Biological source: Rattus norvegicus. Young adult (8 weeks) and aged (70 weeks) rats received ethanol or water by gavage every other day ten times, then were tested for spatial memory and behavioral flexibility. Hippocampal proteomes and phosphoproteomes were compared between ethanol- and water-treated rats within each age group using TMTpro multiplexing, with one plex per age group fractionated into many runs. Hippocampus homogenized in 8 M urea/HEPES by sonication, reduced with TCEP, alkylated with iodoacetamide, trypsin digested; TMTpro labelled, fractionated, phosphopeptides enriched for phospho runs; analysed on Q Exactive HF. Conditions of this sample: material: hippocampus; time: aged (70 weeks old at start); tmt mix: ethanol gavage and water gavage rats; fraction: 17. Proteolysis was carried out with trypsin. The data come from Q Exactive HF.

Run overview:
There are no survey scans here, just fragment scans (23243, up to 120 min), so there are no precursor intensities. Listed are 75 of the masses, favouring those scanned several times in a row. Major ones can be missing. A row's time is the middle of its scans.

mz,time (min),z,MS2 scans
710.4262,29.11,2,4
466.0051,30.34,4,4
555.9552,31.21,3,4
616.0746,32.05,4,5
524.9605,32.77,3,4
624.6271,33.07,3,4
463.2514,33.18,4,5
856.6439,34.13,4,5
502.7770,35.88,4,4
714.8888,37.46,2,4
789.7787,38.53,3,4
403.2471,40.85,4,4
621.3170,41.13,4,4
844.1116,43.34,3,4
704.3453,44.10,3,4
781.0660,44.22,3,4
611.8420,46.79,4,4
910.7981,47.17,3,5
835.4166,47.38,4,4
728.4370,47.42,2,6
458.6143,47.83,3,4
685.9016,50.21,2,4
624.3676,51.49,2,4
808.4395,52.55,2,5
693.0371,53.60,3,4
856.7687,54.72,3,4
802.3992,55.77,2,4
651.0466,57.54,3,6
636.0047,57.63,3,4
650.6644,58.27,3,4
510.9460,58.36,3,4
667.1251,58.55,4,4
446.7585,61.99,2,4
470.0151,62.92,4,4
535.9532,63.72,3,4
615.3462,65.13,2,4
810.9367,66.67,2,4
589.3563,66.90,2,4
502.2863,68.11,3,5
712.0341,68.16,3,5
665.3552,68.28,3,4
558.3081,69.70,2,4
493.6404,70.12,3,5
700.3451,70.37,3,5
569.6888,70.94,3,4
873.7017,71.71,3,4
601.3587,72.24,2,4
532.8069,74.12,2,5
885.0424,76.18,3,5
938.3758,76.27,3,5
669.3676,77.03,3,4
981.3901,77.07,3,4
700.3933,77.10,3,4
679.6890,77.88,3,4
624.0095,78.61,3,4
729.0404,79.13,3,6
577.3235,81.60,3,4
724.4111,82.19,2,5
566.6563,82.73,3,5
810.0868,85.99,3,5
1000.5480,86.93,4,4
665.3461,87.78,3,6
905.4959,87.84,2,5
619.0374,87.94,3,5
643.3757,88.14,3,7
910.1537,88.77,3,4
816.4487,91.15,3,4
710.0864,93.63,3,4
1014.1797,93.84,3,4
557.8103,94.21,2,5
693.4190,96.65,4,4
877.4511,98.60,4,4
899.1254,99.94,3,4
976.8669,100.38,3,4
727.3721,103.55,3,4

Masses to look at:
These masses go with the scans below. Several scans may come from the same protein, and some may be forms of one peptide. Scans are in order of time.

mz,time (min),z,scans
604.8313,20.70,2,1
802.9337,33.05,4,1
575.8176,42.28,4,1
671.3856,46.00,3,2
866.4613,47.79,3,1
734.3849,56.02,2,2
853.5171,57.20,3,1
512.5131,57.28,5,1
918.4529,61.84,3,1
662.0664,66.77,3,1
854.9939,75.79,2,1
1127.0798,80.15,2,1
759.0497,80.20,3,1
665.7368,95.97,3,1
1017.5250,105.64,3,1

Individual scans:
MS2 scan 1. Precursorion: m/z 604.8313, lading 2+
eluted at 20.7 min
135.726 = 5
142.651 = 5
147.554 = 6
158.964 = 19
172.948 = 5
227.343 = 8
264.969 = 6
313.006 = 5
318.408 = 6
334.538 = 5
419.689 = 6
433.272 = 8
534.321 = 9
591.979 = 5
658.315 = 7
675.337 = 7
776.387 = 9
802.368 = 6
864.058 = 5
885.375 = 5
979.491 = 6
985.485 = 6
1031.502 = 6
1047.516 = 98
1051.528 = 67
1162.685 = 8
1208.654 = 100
Possible identities:
#1 [TMTpro]-QTPSGTASR, probability 55%
#2 anything else, probability 45%
Source protein: Protein bassoon (Bsn, O88778), if the peptide is right
Assignments:
y7 675.34
y8 +T 776.39
b1 +[TMTpro]-Q 433.27
b2 +T 534.32
y7-NH3 658.32
precursor 1208.65

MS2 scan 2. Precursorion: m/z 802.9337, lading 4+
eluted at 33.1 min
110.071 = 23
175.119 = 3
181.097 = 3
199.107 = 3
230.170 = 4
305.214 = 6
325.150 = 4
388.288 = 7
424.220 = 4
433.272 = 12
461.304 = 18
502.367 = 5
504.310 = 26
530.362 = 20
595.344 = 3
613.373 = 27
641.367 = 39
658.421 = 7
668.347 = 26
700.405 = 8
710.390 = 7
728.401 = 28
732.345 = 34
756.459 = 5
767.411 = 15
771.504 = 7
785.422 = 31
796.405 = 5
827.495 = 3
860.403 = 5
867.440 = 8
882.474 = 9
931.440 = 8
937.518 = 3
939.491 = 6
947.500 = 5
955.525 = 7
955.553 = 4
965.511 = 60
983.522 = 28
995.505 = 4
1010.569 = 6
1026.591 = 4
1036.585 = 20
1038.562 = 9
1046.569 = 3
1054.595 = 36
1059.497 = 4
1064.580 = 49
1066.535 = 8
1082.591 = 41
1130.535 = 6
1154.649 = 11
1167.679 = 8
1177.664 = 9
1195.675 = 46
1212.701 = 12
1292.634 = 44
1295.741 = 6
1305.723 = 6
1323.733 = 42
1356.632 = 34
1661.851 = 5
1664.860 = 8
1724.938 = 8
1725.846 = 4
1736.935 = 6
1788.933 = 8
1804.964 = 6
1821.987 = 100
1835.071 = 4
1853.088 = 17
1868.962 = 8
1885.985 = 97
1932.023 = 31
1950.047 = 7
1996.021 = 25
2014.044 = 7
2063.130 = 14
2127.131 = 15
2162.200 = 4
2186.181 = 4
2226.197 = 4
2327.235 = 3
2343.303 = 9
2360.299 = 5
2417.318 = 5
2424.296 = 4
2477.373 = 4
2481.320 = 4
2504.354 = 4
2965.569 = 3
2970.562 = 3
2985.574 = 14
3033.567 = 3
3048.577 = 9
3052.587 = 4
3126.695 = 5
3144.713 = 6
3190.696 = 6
Possible identities:
#1 [TMTpro]-QAHSGPTVLQPK[TMTpro]PEAQAQPQM[Oxidation]QGR, probability 99%
Source protein: Protein bassoon (Bsn, O88778)
Assignments:
y1 +R 175.12
y6 732.35
y7 +Q 860.40
y8 +A 931.44
y9 +Q 1059.50
y10 +A 1130.54
y12 +PE 1356.63
y13 +K[TMTpro] 1788.93
y14 +P 1885.99
y15 +Q 2014.04
y16 +L 2127.13
y17 +V 2226.20
y18 +T 2327.24
y19 +P 2424.30
y20 +G 2481.32
b1 +[TMTpro]-Q 433.27
b2 +A 504.31
b3 +H 641.37
b4 +S 728.40
b5 +G 785.42
b6 +P 882.47
b7 +T 983.52
b8 +V 1082.59
b9 +L 1195.68
b10 +Q 1323.73
b12 +PK[TMTpro] 1853.09
b18 2477.37
y6-CH4SO 668.35
y7-CH4SO 796.41
y8-CH4SO 867.44
y9-CH4SO 995.51
y10-CH4SO 1066.54
y12-CH4SO 1292.63
y13-CH4SO 1724.94
y14-CH4SO 1821.99
y14-NH3 1868.96
y15-CH4SO 1950.05
y15-H2O 1996.02
y16-CH4SO 2063.13
y17-CH4SO 2162.20
y19-CH4SO 2360.30
y20-CH4SO 2417.32
y21-CH4SO 2504.35
b4-H2O 710.39
b5-H2O 767.41
b7-H2O 965.51
b8-H2O 1064.58
b9-H2O 1177.66
b10-H2O 1305.72
b12-H2O 1835.07
a3 613.37
a4 700.41
a7 955.53
a8 1054.60
a9 1167.68
a10 1295.74
internal PT-H2O 181.10
internal PT 199.11
internal PK[TMTpro]-CO 502.37
internal PK[TMTpro] 530.36
internal QPK[TMTpro] 658.42
internal PK[TMTpro]PE 756.46
internal LQPK[TMTpro] 771.50
internal PK[TMTpro]PEA 827.50
internal PK[TMTpro]PEAQ 955.55
imm. H 110.07
cleaved tag 305.21

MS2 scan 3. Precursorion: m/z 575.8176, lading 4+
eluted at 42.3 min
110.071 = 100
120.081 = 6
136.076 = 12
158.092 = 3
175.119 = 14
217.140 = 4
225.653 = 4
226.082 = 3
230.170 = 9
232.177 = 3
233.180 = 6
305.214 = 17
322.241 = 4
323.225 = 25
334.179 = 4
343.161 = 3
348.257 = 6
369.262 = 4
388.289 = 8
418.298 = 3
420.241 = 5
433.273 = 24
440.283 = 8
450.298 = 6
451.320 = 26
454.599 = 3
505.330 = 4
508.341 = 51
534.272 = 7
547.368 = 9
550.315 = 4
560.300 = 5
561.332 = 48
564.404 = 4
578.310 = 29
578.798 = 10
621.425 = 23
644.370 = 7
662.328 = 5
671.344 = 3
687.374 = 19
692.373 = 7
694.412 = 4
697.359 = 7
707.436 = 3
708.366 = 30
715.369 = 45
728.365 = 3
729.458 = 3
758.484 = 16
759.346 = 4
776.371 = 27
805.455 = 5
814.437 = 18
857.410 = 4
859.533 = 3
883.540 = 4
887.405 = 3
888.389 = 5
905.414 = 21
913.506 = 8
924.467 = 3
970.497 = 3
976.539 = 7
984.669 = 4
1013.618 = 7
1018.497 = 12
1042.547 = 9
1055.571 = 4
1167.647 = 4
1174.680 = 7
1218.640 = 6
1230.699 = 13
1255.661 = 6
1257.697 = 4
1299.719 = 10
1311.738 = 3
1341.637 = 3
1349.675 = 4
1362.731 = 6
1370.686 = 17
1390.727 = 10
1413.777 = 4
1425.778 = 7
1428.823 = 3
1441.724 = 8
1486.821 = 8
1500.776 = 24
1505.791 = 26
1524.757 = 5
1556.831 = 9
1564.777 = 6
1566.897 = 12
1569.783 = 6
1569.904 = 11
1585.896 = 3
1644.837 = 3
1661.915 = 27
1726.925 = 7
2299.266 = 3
Possible identities:
#1 [TMTpro]-DGTHVVENVDATHIGK[TMTpro], probability 99%
Source protein: Coagulation factor XIII A chain (F13a1, O08619)
Assignments:
y1 +K[TMTpro] 451.32
y2 +G 508.34
y3 +I 621.43
y4 +H 758.48
y5 +T 859.53
y11 1486.82
y12 +V 1585.90
b1 +[TMTpro]-D 420.24
b3 +GT 578.31
b4 +H 715.37
b5 +V 814.44
b6 +V 913.51
b7 +E 1042.55
b8^2 +N 578.80
b9 +V 1255.66
b10 +D 1370.69
b11 +A 1441.72
b3-H2O 560.30
b4-H2O 697.36
b12-H2O 1524.76
a3 550.32
a4 687.37
internal VEN 343.16
imm. H 110.07
cleaved tag 305.21

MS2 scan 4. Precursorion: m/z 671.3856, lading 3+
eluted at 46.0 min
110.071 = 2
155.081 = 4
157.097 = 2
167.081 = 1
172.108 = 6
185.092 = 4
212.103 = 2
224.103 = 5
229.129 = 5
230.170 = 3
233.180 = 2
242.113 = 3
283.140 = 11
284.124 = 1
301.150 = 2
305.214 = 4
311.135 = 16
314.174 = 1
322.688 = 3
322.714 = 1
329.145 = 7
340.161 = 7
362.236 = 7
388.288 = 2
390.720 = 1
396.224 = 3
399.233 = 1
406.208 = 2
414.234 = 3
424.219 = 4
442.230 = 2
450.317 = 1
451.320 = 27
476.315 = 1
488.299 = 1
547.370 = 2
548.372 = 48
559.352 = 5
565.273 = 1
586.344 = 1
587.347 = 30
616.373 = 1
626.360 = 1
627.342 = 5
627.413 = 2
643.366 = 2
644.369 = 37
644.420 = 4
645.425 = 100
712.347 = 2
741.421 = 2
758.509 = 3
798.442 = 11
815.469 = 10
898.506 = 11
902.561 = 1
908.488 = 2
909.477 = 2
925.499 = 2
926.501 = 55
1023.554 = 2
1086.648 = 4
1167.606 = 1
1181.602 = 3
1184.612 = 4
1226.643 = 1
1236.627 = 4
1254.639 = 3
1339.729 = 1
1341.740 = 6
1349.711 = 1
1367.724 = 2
Possible identities:
#1 [TMTpro]-GPQGPGQPSGSLPPK[TMTpro], probability 99%
Source protein: Protein bassoon (Bsn, O88778)
Assignments:
y1 +K[TMTpro] 451.32
y2 +P 548.37
y3 +P 645.43
y4 +L 758.51
y6 +GS 902.56
y8 +PS 1086.65
b1 +[TMTpro]-G 362.24
b3 +PQ 587.35
b4 +G 644.37
b5 +P 741.42
b6 +G 798.44
b7 +Q 926.50
b8 +P 1023.55
b10 +SG 1167.61
b11 +S 1254.64
b12 +L 1367.72
y3-H2O 627.41
b4-H2O 626.36
b4-NH3 627.34
b7-H2O 908.49
b7-NH3 909.48
b11-H2O 1236.63
b12-H2O 1349.71
a3 559.35
a4 616.37
a7 898.51
a11 1226.64
a12 1339.73
internal GP 155.08
internal PS-CO 157.10
internal PS-H2O 167.08
internal PS 185.09
internal GPG 212.10
internal PSG-H2O 224.10
internal PSG 242.11
internal PQG 283.14
internal PSGS 329.15
internal QGPG 340.16
internal PSGSL 442.23
internal PQGPGQ 565.27
cleaved tag 305.21

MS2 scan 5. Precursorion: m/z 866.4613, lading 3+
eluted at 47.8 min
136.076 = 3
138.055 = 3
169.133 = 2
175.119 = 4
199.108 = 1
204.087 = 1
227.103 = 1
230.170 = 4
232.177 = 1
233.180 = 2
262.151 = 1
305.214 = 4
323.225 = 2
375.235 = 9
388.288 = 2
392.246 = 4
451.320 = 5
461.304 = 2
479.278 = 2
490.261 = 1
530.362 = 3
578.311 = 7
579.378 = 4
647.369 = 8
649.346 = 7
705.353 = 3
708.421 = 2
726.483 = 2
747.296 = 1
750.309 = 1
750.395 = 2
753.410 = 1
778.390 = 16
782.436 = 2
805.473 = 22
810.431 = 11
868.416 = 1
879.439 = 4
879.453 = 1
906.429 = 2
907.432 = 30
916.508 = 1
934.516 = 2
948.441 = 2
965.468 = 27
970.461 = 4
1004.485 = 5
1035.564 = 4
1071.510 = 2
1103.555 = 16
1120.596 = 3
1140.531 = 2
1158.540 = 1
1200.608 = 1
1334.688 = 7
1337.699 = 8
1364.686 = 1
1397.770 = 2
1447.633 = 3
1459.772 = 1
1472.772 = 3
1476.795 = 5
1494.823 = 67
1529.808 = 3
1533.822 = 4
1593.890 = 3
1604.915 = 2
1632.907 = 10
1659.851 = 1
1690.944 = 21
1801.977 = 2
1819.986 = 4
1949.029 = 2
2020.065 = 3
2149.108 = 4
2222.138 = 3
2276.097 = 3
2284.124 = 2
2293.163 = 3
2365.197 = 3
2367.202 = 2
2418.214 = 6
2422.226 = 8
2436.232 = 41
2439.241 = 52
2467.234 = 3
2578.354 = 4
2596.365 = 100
Possible identities:
#1 [TMTpro]-SGEAEEPVPK[TMTpro]PYSQDLSR, probability 99%
Source protein: Protein bassoon (Bsn, O88778)
Assignments:
y1 +R 175.12
y2 +S 262.15
y3 +L 375.24
y4 +D 490.26
y6 +SQ 705.35
y7 +Y 868.42
y8 +P 965.47
y9 +K[TMTpro] 1397.77
y10 +P 1494.82
y11 +V 1593.89
y12 +P 1690.94
y13 +E 1819.99
y14 +E 1949.03
y15 +A 2020.07
y16 +E 2149.11
b1 +[TMTpro]-S 392.25
b3 +GE 578.31
b4 +A 649.35
b5 +E 778.39
b6 +E 907.43
b7 +P 1004.49
b8 +V 1103.56
b9 +P 1200.61
b10 +K[TMTpro] 1632.91
y8-NH3 948.44
y13-H2O 1801.98
a5 750.40
a6 879.44
a10 1604.92
internal EP-CO 199.11
internal EP 227.10
internal PK[TMTpro] 530.36
internal PVPK[TMTpro] 726.48
imm. Y 136.08
cleaved tag 305.21

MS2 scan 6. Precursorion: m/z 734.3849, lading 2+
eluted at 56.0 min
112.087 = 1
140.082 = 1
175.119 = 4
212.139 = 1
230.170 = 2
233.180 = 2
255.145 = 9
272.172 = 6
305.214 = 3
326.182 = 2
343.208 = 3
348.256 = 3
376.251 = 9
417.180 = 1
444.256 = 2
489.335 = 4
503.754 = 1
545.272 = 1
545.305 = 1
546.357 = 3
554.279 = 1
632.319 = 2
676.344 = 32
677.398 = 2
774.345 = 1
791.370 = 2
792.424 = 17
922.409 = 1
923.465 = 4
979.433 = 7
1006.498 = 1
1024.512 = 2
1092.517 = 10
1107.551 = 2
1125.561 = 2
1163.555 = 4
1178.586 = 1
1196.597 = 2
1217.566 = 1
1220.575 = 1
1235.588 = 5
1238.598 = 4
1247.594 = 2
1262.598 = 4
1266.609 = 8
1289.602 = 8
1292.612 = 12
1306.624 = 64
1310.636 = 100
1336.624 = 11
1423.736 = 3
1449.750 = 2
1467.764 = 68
Possible identities:
#1 [TMTpro]-ALGMDMTTAPR, probability 99%
Source protein: Protein bassoon (Bsn, O88778)
Assignments:
y1 +R 175.12
y2 +P 272.17
y3 +A 343.21
y4 +T 444.26
y5 +T 545.31
y6 +M 676.34
y7 +D 791.37
y8 +M 922.41
y9 +G 979.43
y10 +L 1092.52
b1 +[TMTpro]-A 376.25
b2 +L 489.34
b3 +G 546.36
b4 +M 677.40
b5 +D 792.42
b6 +M 923.47
b7 +T 1024.51
b8 +T 1125.56
b9 +A 1196.60
y2-NH3 255.15
y3-NH3 326.18
y7-NH3 774.35
b7-H2O 1006.50
b8-H2O 1107.55
b9-H2O 1178.59
a1 348.26
precursor 1467.76
internal LGMD 417.18
imm. R-NH3 112.09
cleaved tag 305.21

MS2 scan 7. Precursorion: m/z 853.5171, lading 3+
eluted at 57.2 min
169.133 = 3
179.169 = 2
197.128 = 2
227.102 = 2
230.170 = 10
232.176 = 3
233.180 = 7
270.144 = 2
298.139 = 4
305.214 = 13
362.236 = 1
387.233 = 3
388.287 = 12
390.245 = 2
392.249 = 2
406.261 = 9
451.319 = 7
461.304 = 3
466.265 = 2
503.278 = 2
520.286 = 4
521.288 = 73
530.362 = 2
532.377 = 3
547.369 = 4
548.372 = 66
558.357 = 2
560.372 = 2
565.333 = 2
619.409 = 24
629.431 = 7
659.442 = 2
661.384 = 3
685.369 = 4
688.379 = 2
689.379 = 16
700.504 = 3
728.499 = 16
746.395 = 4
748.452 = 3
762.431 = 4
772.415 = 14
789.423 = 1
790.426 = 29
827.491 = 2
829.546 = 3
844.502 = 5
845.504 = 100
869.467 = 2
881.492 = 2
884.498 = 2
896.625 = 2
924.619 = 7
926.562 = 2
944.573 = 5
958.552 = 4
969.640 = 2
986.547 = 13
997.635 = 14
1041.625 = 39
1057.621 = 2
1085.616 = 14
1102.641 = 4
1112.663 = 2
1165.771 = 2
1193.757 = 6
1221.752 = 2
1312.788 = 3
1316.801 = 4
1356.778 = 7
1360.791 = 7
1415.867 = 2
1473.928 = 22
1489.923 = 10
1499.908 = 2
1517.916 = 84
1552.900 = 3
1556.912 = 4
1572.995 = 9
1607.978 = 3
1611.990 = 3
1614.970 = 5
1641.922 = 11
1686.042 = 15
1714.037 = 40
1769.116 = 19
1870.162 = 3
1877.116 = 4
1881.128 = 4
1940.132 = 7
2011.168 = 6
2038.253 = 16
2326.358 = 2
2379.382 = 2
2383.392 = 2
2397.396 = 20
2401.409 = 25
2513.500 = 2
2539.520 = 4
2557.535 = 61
Possible identities:
#1 [TMTpro]-TDPATPVVK[TMTpro]PVPEAPK[TMTpro], probability 99%
Source protein: Protein bassoon (Bsn, O88778)
Assignments:
y1 +K[TMTpro] 451.32
y2 +P 548.37
y3 +A 619.41
y4 +E 748.45
y5 +P 845.50
y6 +V 944.57
y7 +P 1041.63
y8 +K[TMTpro] 1473.93
y9 +V 1573.00
y11 +PV 1769.12
y12 +T 1870.16
y14 +PA 2038.25
b1 +[TMTpro]-T 406.26
b2 +D 521.29
b4 +PA 689.38
b5 +T 790.43
b7 +PV 986.55
b8 +V 1085.62
b9 +K[TMTpro] 1517.92
b10 +P 1614.97
b11 +V 1714.04
b13 +PE 1940.13
b14 +A 2011.17
y2-H2O 530.36
y5-H2O 827.49
y6-H2O 926.56
b2-H2O 503.28
b5-H2O 772.42
b6-H2O 869.47
b9-H2O 1499.91
a4 661.38
a5 762.43
a7 958.55
a8 1057.62
a9 1489.92
a11 1686.04
internal PV-CO 169.13
internal PV 197.13
internal PE 227.10
internal PAT 270.14
internal PEA 298.14
internal PATPV 466.27
internal VK[TMTpro] 532.38
internal PATPVV 565.33
internal VK[TMTpro]P 629.43
internal PVVK[TMTpro] 728.50
internal PVVK[TMTpro]PV 924.62
cleaved tag 305.21

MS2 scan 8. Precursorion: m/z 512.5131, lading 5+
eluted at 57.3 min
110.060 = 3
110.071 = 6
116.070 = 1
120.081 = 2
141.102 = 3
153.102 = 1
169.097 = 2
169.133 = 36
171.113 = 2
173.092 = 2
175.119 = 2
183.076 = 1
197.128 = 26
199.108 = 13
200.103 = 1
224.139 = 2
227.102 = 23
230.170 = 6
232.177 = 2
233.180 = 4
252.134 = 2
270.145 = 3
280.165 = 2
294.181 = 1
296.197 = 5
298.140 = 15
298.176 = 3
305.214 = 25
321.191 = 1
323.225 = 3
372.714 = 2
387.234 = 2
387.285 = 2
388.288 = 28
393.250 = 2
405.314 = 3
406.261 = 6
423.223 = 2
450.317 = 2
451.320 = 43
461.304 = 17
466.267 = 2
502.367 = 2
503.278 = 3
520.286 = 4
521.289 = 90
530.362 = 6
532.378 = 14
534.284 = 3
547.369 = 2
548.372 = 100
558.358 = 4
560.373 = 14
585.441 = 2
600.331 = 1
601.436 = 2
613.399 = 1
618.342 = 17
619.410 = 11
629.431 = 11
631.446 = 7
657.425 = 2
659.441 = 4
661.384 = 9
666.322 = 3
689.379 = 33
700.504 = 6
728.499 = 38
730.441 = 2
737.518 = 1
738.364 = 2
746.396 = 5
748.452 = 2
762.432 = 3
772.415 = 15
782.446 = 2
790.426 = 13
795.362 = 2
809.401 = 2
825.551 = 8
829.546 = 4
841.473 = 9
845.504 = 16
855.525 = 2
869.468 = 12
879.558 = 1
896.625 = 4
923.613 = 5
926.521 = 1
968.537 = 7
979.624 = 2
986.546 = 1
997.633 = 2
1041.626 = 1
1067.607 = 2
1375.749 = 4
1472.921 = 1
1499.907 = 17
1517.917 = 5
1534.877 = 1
The same neutral mass as scan 7, in a different charge state and at about the same time. The peaks in common include scan 7's b7, b9, y1, y2, y3, y4, y5 and y7.
Possible identities:
#1 [TMTpro]-TDPATPVVK[TMTpro]PVPEAPK[TMTpro], probability 99%
Source protein: Protein bassoon (Bsn, O88778)
Assignments:
y1 +K[TMTpro] 451.32
y2 +P 548.37
y3 +A 619.41
y4 +E 748.45
y5 +P 845.50
y7 +PV 1041.63
b1 +[TMTpro]-T 406.26
b2 +D 521.29
b3 +P 618.34
b4 +A 689.38
b5 +T 790.43
b7 +PV 986.55
b9 +VK[TMTpro] 1517.92
y2-H2O 530.36
y4-H2O 730.44
b2-H2O 503.28
b3-H2O 600.33
b5-H2O 772.42
b6-H2O 869.47
b7-H2O 968.54
b8-H2O 1067.61
b9-H2O 1499.91
a4 661.38
a5 762.43
internal PA-CO 141.10
internal PA 169.10
internal PV-CO 169.13
internal TP-CO 171.11
internal AT 173.09
internal PV 197.13
internal TP 199.11
internal PE 227.10
internal PAT-H2O 252.13
internal PAT 270.15
internal TPV-H2O 280.17
internal PVP 294.18
internal PVV 296.20
internal PEA 298.14
internal TPV 298.18
internal PVPE 423.22
internal PATPV 466.27
internal VK[TMTpro] 532.38
internal VK[TMTpro]P 629.43
internal VVK[TMTpro] 631.45
internal PVVK[TMTpro] 728.50
internal PVVK[TMTpro]P 825.55
cleaved tag 305.21

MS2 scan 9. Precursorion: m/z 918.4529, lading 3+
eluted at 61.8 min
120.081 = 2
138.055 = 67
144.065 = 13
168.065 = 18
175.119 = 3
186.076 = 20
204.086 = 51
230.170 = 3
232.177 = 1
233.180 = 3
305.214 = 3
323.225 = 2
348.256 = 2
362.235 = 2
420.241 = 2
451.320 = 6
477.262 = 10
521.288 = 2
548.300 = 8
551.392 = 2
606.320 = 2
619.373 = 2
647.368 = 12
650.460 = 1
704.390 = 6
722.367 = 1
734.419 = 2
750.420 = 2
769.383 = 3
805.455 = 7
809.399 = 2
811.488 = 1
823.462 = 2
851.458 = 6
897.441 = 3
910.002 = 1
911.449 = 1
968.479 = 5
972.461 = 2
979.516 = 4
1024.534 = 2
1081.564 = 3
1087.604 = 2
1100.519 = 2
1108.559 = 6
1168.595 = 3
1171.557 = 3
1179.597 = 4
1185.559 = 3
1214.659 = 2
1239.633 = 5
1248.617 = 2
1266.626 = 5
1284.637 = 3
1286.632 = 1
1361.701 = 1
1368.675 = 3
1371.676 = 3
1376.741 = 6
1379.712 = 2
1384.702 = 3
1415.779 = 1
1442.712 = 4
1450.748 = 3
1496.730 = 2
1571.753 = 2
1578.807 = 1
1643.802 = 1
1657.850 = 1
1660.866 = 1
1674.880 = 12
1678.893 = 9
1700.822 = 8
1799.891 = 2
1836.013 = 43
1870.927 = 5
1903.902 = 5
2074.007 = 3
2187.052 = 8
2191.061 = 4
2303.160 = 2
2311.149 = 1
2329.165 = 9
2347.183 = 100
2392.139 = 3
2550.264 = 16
Possible identities:
#1 [TMTpro]-GDAVGFQEASLAQYSATTAR, carrying O-linked sugar of composition HexNAc2 (+406.159 Da) at an undetermined site, probability 90%
Source protein: Protein bassoon (Bsn, O88778)
Assignments:
y1 +R 175.12
y6 606.32
y7 +Y 769.38
y8 +Q 897.44
y9 +A 968.48
y10 +L 1081.56
y11 +S 1168.60
y12 +A 1239.63
y13 +E 1368.68
y14 +Q 1496.73
y15 +F 1643.80
y16 +G 1700.82
y17 +V 1799.89
y18 +A 1870.93
b1 +[TMTpro]-G 362.24
b2 +D 477.26
b3 +A 548.30
b4 +V 647.37
b5 +G 704.39
b6 +F 851.46
b7 +Q 979.52
b8 +E 1108.56
b9 +A 1179.60
b10 +S 1266.63
b11 +L 1379.71
b12 +A 1450.75
b13 +Q 1578.81
b10-H2O 1248.62
b11-H2O 1361.70
a4 619.37
a6 823.46
HexNAc fragment 138.06
HexNAc fragment 144.07
HexNAc-2H2O 168.07
HexNAc-H2O 186.08
HexNAc 204.09
Y0 2347.18
Y1 2550.26
imm. F 120.08
cleaved tag 305.21

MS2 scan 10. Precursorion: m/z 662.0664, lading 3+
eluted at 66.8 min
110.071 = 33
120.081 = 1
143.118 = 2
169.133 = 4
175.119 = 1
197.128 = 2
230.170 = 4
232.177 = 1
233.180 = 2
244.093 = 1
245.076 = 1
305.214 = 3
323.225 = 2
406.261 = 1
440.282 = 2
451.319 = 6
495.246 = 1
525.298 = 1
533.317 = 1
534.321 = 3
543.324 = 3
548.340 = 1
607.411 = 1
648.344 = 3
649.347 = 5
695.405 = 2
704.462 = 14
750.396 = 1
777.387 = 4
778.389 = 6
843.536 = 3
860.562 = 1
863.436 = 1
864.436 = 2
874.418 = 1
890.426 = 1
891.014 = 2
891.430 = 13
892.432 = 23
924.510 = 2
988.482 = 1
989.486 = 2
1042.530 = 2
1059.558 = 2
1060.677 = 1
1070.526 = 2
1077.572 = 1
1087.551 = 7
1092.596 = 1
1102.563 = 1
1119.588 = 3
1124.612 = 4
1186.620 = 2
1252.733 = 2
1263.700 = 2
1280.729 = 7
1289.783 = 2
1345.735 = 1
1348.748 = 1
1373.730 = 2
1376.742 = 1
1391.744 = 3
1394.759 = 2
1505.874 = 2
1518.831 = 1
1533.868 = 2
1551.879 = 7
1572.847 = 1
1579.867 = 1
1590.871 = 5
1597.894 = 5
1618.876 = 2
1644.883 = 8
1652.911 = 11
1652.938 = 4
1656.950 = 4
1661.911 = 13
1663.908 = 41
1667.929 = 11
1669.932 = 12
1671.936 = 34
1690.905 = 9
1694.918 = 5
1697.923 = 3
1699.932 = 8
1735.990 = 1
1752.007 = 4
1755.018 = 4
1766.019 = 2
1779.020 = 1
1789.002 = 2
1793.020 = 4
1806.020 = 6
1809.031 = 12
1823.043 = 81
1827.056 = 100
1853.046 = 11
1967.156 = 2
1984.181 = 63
Possible identities:
#1 [TMTpro]-GLGYTQSLRPGVK[TMTpro], probability 75%
#2 anything else, probability 25%
Source protein: Non-selective voltage-gated ion channel VDAC3 (Vdac3, Q9R1Z0), if the peptide is right
Assignments:
y1 +K[TMTpro] 451.32
y3 +GV 607.41
y4 +P 704.46
y5 +R 860.56
y7 +SL 1060.68
y9 +TQ 1289.78
b4 695.41
b6 +TQ 924.51
b9 +SLR 1280.73
b12 +PGV 1533.87
y5-NH3 843.54
b9-NH3 1263.70
a9 1252.73
a12 1505.87
precursor 1984.18
cleaved tag 305.21

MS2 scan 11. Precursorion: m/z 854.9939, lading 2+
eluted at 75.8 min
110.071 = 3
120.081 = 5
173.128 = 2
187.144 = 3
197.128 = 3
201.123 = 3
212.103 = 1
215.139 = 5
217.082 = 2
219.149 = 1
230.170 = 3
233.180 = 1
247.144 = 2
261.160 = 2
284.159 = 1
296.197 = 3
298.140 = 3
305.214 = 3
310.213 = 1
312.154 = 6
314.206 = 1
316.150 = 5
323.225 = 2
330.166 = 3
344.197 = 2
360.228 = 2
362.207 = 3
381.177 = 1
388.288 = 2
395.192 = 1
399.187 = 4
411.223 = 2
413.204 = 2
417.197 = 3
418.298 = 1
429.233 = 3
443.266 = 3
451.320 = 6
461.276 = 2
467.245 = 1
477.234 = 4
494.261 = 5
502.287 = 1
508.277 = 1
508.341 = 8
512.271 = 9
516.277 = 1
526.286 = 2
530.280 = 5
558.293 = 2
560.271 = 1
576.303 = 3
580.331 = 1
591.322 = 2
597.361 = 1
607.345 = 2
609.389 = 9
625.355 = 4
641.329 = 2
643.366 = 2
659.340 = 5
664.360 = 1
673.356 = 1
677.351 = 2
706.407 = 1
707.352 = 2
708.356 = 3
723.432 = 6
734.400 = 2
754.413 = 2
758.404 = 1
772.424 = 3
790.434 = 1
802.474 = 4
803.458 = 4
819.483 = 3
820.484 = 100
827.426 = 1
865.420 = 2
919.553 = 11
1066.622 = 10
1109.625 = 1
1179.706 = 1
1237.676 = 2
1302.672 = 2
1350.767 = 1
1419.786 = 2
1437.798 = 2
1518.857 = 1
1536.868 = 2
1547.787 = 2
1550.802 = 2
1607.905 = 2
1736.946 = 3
Possible identities:
#1 LTVDTIFVPNTGK[TMTpro], probability 99%
Source protein: Non-selective voltage-gated ion channel VDAC3 (Vdac3, Q9R1Z0)
Assignments:
y1 +K[TMTpro] 451.32
y2 +G 508.34
y3 +T 609.39
y4 +N 723.43
y5 +P 820.48
y6 +V 919.55
y7 +F 1066.62
y8 +I 1179.71
b2 +LT 215.14
b3 +V 314.21
b4 +D 429.23
b5 +T 530.28
b6 +I 643.37
b7 +F 790.43
y4-NH3 706.41
y5-H2O 802.47
y5-NH3 803.46
b2-H2O 197.13
b3-H2O 296.20
b4-H2O 411.22
b5-H2O 512.27
b6-H2O 625.36
b7-H2O 772.42
a2 187.14
a5 502.29
internal TV-CO 173.13
internal TV 201.12
internal PN 212.10
internal DT 217.08
internal FV-CO 219.15
internal FV 247.14
internal IF 261.16
internal TVD-H2O 298.14
internal DTI-H2O 312.15
internal TVD 316.15
internal DTI 330.17
internal FVP 344.20
internal IFV 360.23
internal TIF 362.21
internal TVDT 417.20
internal TIFV 461.28
internal DTIF 477.23
imm. F 120.08
cleaved tag 305.21

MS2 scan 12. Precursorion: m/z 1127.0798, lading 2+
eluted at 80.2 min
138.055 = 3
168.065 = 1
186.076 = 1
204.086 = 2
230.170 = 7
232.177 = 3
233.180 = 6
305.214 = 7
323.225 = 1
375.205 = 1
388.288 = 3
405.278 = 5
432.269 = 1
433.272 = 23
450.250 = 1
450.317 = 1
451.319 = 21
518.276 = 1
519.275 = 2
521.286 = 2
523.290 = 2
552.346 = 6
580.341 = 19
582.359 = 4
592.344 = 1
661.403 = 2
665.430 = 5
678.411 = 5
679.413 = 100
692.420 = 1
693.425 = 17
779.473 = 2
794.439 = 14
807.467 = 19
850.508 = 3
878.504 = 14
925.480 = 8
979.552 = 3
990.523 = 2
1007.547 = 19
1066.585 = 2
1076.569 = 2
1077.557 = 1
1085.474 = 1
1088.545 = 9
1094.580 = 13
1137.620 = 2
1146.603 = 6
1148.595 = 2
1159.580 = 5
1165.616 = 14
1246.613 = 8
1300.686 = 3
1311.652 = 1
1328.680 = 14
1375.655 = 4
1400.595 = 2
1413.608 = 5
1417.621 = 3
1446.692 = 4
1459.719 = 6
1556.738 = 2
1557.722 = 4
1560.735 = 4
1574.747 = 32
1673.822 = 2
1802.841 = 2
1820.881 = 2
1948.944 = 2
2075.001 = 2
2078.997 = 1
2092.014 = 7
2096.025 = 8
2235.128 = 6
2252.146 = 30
Possible identities:
#1 [TMTpro]-QFLNAESAYMDPMK[TMTpro], probability 99%
Source protein: Protein bassoon (Bsn, O88778)
Assignments:
y1 +K[TMTpro] 451.32
y2 +M 582.36
y3 +P 679.41
y4 +D 794.44
y5 +M 925.48
y6 +Y 1088.55
y7 +A 1159.58
y8 +S 1246.61
y9 +E 1375.66
y10 +A 1446.69
y11 +N 1560.74
y12 +L 1673.82
y13 +F 1820.88
b1 +[TMTpro]-Q 433.27
b2 +F 580.34
b3 +L 693.43
b4 +N 807.47
b5 +A 878.50
b6 +E 1007.55
b7 +S 1094.58
b8 +A 1165.62
b9 +Y 1328.68
b10 +M 1459.72
b11 +D 1574.75
b13 +PM 1802.84
y3-H2O 661.40
b6-NH3 990.52
b7-H2O 1076.57
b7-NH3 1077.56
b8-NH3 1148.60
b9-NH3 1311.65
b11-H2O 1556.74
b11-NH3 1557.72
a1 405.28
a2 552.35
a3 665.43
a4 779.47
a5 850.51
a6 979.55
a7 1066.59
a8 1137.62
a9 1300.69
internal FLN 375.21
cleaved tag 305.21

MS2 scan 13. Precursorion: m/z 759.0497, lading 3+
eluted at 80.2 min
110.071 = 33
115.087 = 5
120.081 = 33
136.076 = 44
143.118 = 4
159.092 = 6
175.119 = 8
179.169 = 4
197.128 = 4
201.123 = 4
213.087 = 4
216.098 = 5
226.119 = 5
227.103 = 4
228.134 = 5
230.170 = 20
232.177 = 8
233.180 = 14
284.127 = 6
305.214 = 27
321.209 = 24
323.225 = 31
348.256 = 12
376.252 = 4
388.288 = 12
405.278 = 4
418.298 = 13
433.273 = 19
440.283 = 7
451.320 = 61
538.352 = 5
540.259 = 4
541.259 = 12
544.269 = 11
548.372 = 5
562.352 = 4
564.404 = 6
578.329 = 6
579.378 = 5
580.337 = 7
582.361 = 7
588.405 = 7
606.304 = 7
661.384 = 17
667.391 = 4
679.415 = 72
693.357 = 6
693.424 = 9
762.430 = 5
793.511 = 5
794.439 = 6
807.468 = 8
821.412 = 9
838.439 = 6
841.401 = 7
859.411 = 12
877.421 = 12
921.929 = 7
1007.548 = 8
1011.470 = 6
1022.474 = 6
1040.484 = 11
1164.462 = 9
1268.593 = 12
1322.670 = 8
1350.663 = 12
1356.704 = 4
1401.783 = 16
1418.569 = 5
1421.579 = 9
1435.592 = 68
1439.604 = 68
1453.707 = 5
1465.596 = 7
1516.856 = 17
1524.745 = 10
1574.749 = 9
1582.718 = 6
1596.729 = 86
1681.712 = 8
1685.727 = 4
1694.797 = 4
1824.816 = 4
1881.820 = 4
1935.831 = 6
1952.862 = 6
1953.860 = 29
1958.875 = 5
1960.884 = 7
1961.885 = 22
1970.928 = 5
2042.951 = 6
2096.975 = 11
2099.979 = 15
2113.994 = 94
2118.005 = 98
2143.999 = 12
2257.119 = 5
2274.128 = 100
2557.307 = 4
Possible identities: unknown

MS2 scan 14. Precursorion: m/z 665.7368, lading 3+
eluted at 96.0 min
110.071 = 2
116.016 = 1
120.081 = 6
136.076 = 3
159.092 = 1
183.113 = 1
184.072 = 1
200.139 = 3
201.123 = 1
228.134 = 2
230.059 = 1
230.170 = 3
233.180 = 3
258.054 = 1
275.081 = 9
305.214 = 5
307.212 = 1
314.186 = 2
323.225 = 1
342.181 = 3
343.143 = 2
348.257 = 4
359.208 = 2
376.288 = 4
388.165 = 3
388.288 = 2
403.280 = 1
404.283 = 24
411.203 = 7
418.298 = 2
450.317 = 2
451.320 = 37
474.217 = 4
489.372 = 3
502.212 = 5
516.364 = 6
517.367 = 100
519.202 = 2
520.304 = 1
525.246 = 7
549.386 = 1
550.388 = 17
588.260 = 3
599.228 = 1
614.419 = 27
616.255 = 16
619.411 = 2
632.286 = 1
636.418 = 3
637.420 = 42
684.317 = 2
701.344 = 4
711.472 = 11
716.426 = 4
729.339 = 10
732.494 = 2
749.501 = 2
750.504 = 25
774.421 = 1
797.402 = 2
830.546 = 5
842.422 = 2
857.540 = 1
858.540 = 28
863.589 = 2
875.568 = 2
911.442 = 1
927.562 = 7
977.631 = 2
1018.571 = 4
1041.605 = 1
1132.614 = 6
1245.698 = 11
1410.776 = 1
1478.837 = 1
Possible identities:
#1 [TMTpro]-VIPPFC[Carbamidomethyl]NLLSVK[TMTpro], probability 99%
Source protein: Importin subunit alpha (Kpna3, Q56R18)
Assignments:
y1 +K[TMTpro] 451.32
y2 +V 550.39
y3 +S 637.42
y4 +L 750.50
y5 +L 863.59
y6 +N 977.63
y10 1478.84
b1 +[TMTpro]-V 404.28
b2 +I 517.37
b3 +P 614.42
b4 +P 711.47
b5 +F 858.54
b6 +C[Carbamidomethyl] 1018.57
b7 +N 1132.61
b8 +L 1245.70
y3-H2O 619.41
y4-H2O 732.49
a1 376.29
a2 489.37
a5 830.55
internal LS-H2O 183.11
internal NL-CO 200.14
internal LS 201.12
internal NL 228.13
internal C[Carbamidomethyl]N 275.08
internal PPF 342.18
internal C[Carbamidomethyl]NL 388.17
internal PPFC[Carbamidomethyl] 502.21
internal PFC[Carbamidomethyl]N 519.20
internal PPFC[Carbamidomethyl]N 616.26
internal PFC[Carbamidomethyl]NL 632.29
internal PPFC[Carbamidomethyl]NL 729.34
imm. F 120.08
cleaved tag 305.21

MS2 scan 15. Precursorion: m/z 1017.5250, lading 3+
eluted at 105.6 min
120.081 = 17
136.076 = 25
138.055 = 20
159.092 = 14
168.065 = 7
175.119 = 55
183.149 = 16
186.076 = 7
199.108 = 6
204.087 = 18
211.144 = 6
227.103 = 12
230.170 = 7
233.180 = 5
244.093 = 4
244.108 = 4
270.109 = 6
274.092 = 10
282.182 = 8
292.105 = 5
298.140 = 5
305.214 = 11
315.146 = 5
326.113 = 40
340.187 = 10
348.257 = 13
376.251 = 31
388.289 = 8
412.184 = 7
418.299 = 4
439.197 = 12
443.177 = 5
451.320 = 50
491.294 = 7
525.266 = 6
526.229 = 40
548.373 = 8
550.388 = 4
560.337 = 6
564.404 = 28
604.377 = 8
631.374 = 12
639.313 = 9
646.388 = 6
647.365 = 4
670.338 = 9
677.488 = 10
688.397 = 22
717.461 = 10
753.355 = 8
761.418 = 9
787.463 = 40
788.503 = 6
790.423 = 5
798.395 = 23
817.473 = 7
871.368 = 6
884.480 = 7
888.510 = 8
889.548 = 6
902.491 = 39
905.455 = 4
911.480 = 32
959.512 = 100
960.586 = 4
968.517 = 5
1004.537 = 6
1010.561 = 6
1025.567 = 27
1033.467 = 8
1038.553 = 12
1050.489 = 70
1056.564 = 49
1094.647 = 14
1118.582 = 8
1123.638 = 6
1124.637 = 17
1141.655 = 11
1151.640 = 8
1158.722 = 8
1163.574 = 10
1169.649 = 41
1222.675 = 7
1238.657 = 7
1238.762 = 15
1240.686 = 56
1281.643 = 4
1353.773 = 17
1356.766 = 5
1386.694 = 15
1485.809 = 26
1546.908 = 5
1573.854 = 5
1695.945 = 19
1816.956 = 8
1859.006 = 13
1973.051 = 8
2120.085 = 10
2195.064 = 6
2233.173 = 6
Possible identities:
#1 [TMTpro]-APSAGVDGPLALYGWGALPAENISLC[Trioxidation]R, probability 90%
Source protein: Protein bassoon (Bsn, O88778)
Assignments:
y1 +R 175.12
y2 +C[Trioxidation] 326.11
y3 +L 439.20
y4 +S 526.23
y5 +I 639.31
y6 +N 753.36
y9 +PAE 1050.49
y10 +L 1163.57
b1 +[TMTpro]-A 376.25
b3 +PS 560.34
b4 +A 631.37
b5 +G 688.40
b6 +V 787.46
b7 +D 902.49
b8 +G 959.51
b9 +P 1056.56
b10 +L 1169.65
b11 +A 1240.69
b12 +L 1353.77
b14 +YG 1573.85
b16 +WG 1816.96
y9-NH3 1033.47
b7-H2O 884.48
b9-H2O 1038.55
b10-H2O 1151.64
b11-H2O 1222.68
a1 348.26
a10 1141.66
internal PL-CO 183.15
internal PL 211.14
internal EN 244.09
internal GW 244.11
internal DGP 270.11
internal PLA 282.18
internal PAE 298.14
internal WGA 315.15
internal PAEN 412.18
internal PAENI 525.27
imm. Y 136.08
imm. W 159.09
cleaved tag 305.21

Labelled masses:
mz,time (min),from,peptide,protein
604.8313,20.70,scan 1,[TMTpro]-QTPSGTASR (uncertain),"Bsn, if the peptide is right"
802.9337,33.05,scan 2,[TMTpro]-QAHSGPTVLQPK[TMTpro]PEAQAQPQM[Oxidation]QGR,Bsn
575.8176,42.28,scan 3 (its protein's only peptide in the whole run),[TMTpro]-DGTHVVENVDATHIGK[TMTpro],F13a1 (rests on one peptide)
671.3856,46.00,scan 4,[TMTpro]-GPQGPGQPSGSLPPK[TMTpro],Bsn
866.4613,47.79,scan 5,[TMTpro]-SGEAEEPVPK[TMTpro]PYSQDLSR,Bsn
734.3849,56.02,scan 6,[TMTpro]-ALGMDMTTAPR,Bsn
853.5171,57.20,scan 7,[TMTpro]-TDPATPVVK[TMTpro]PVPEAPK[TMTpro],Bsn
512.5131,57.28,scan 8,[TMTpro]-TDPATPVVK[TMTpro]PVPEAPK[TMTpro],Bsn
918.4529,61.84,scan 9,[TMTpro]-GDAVGFQEASLAQYSATTAR with O-linked sugar of composition HexNAc2 (+406.159 Da); the site is not settled,Bsn
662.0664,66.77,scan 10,[TMTpro]-GLGYTQSLRPGVK[TMTpro] (uncertain),"Vdac3, if the peptide is right"
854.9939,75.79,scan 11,LTVDTIFVPNTGK[TMTpro],Vdac3
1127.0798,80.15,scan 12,[TMTpro]-QFLNAESAYMDPMK[TMTpro],Bsn
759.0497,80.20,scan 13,unknown,-
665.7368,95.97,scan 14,[TMTpro]-VIPPFC[Carbamidomethyl]NLLSVK[TMTpro],Kpna3
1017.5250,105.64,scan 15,[TMTpro]-APSAGVDGPLALYGWGALPAENISLC[Trioxidation]R,Bsn

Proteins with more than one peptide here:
- Scans 2, 4, 5, 6, 7, 8, 9, 12 and 15: 8 peptides of Protein bassoon (Bsn, O88778). These scans cover residues 222-232, 554-568, 639-672, 1285-1298, 1609-1635, 2070-2089 and 3722-3745 of its 3938 residues. Scan 1 may belong here too.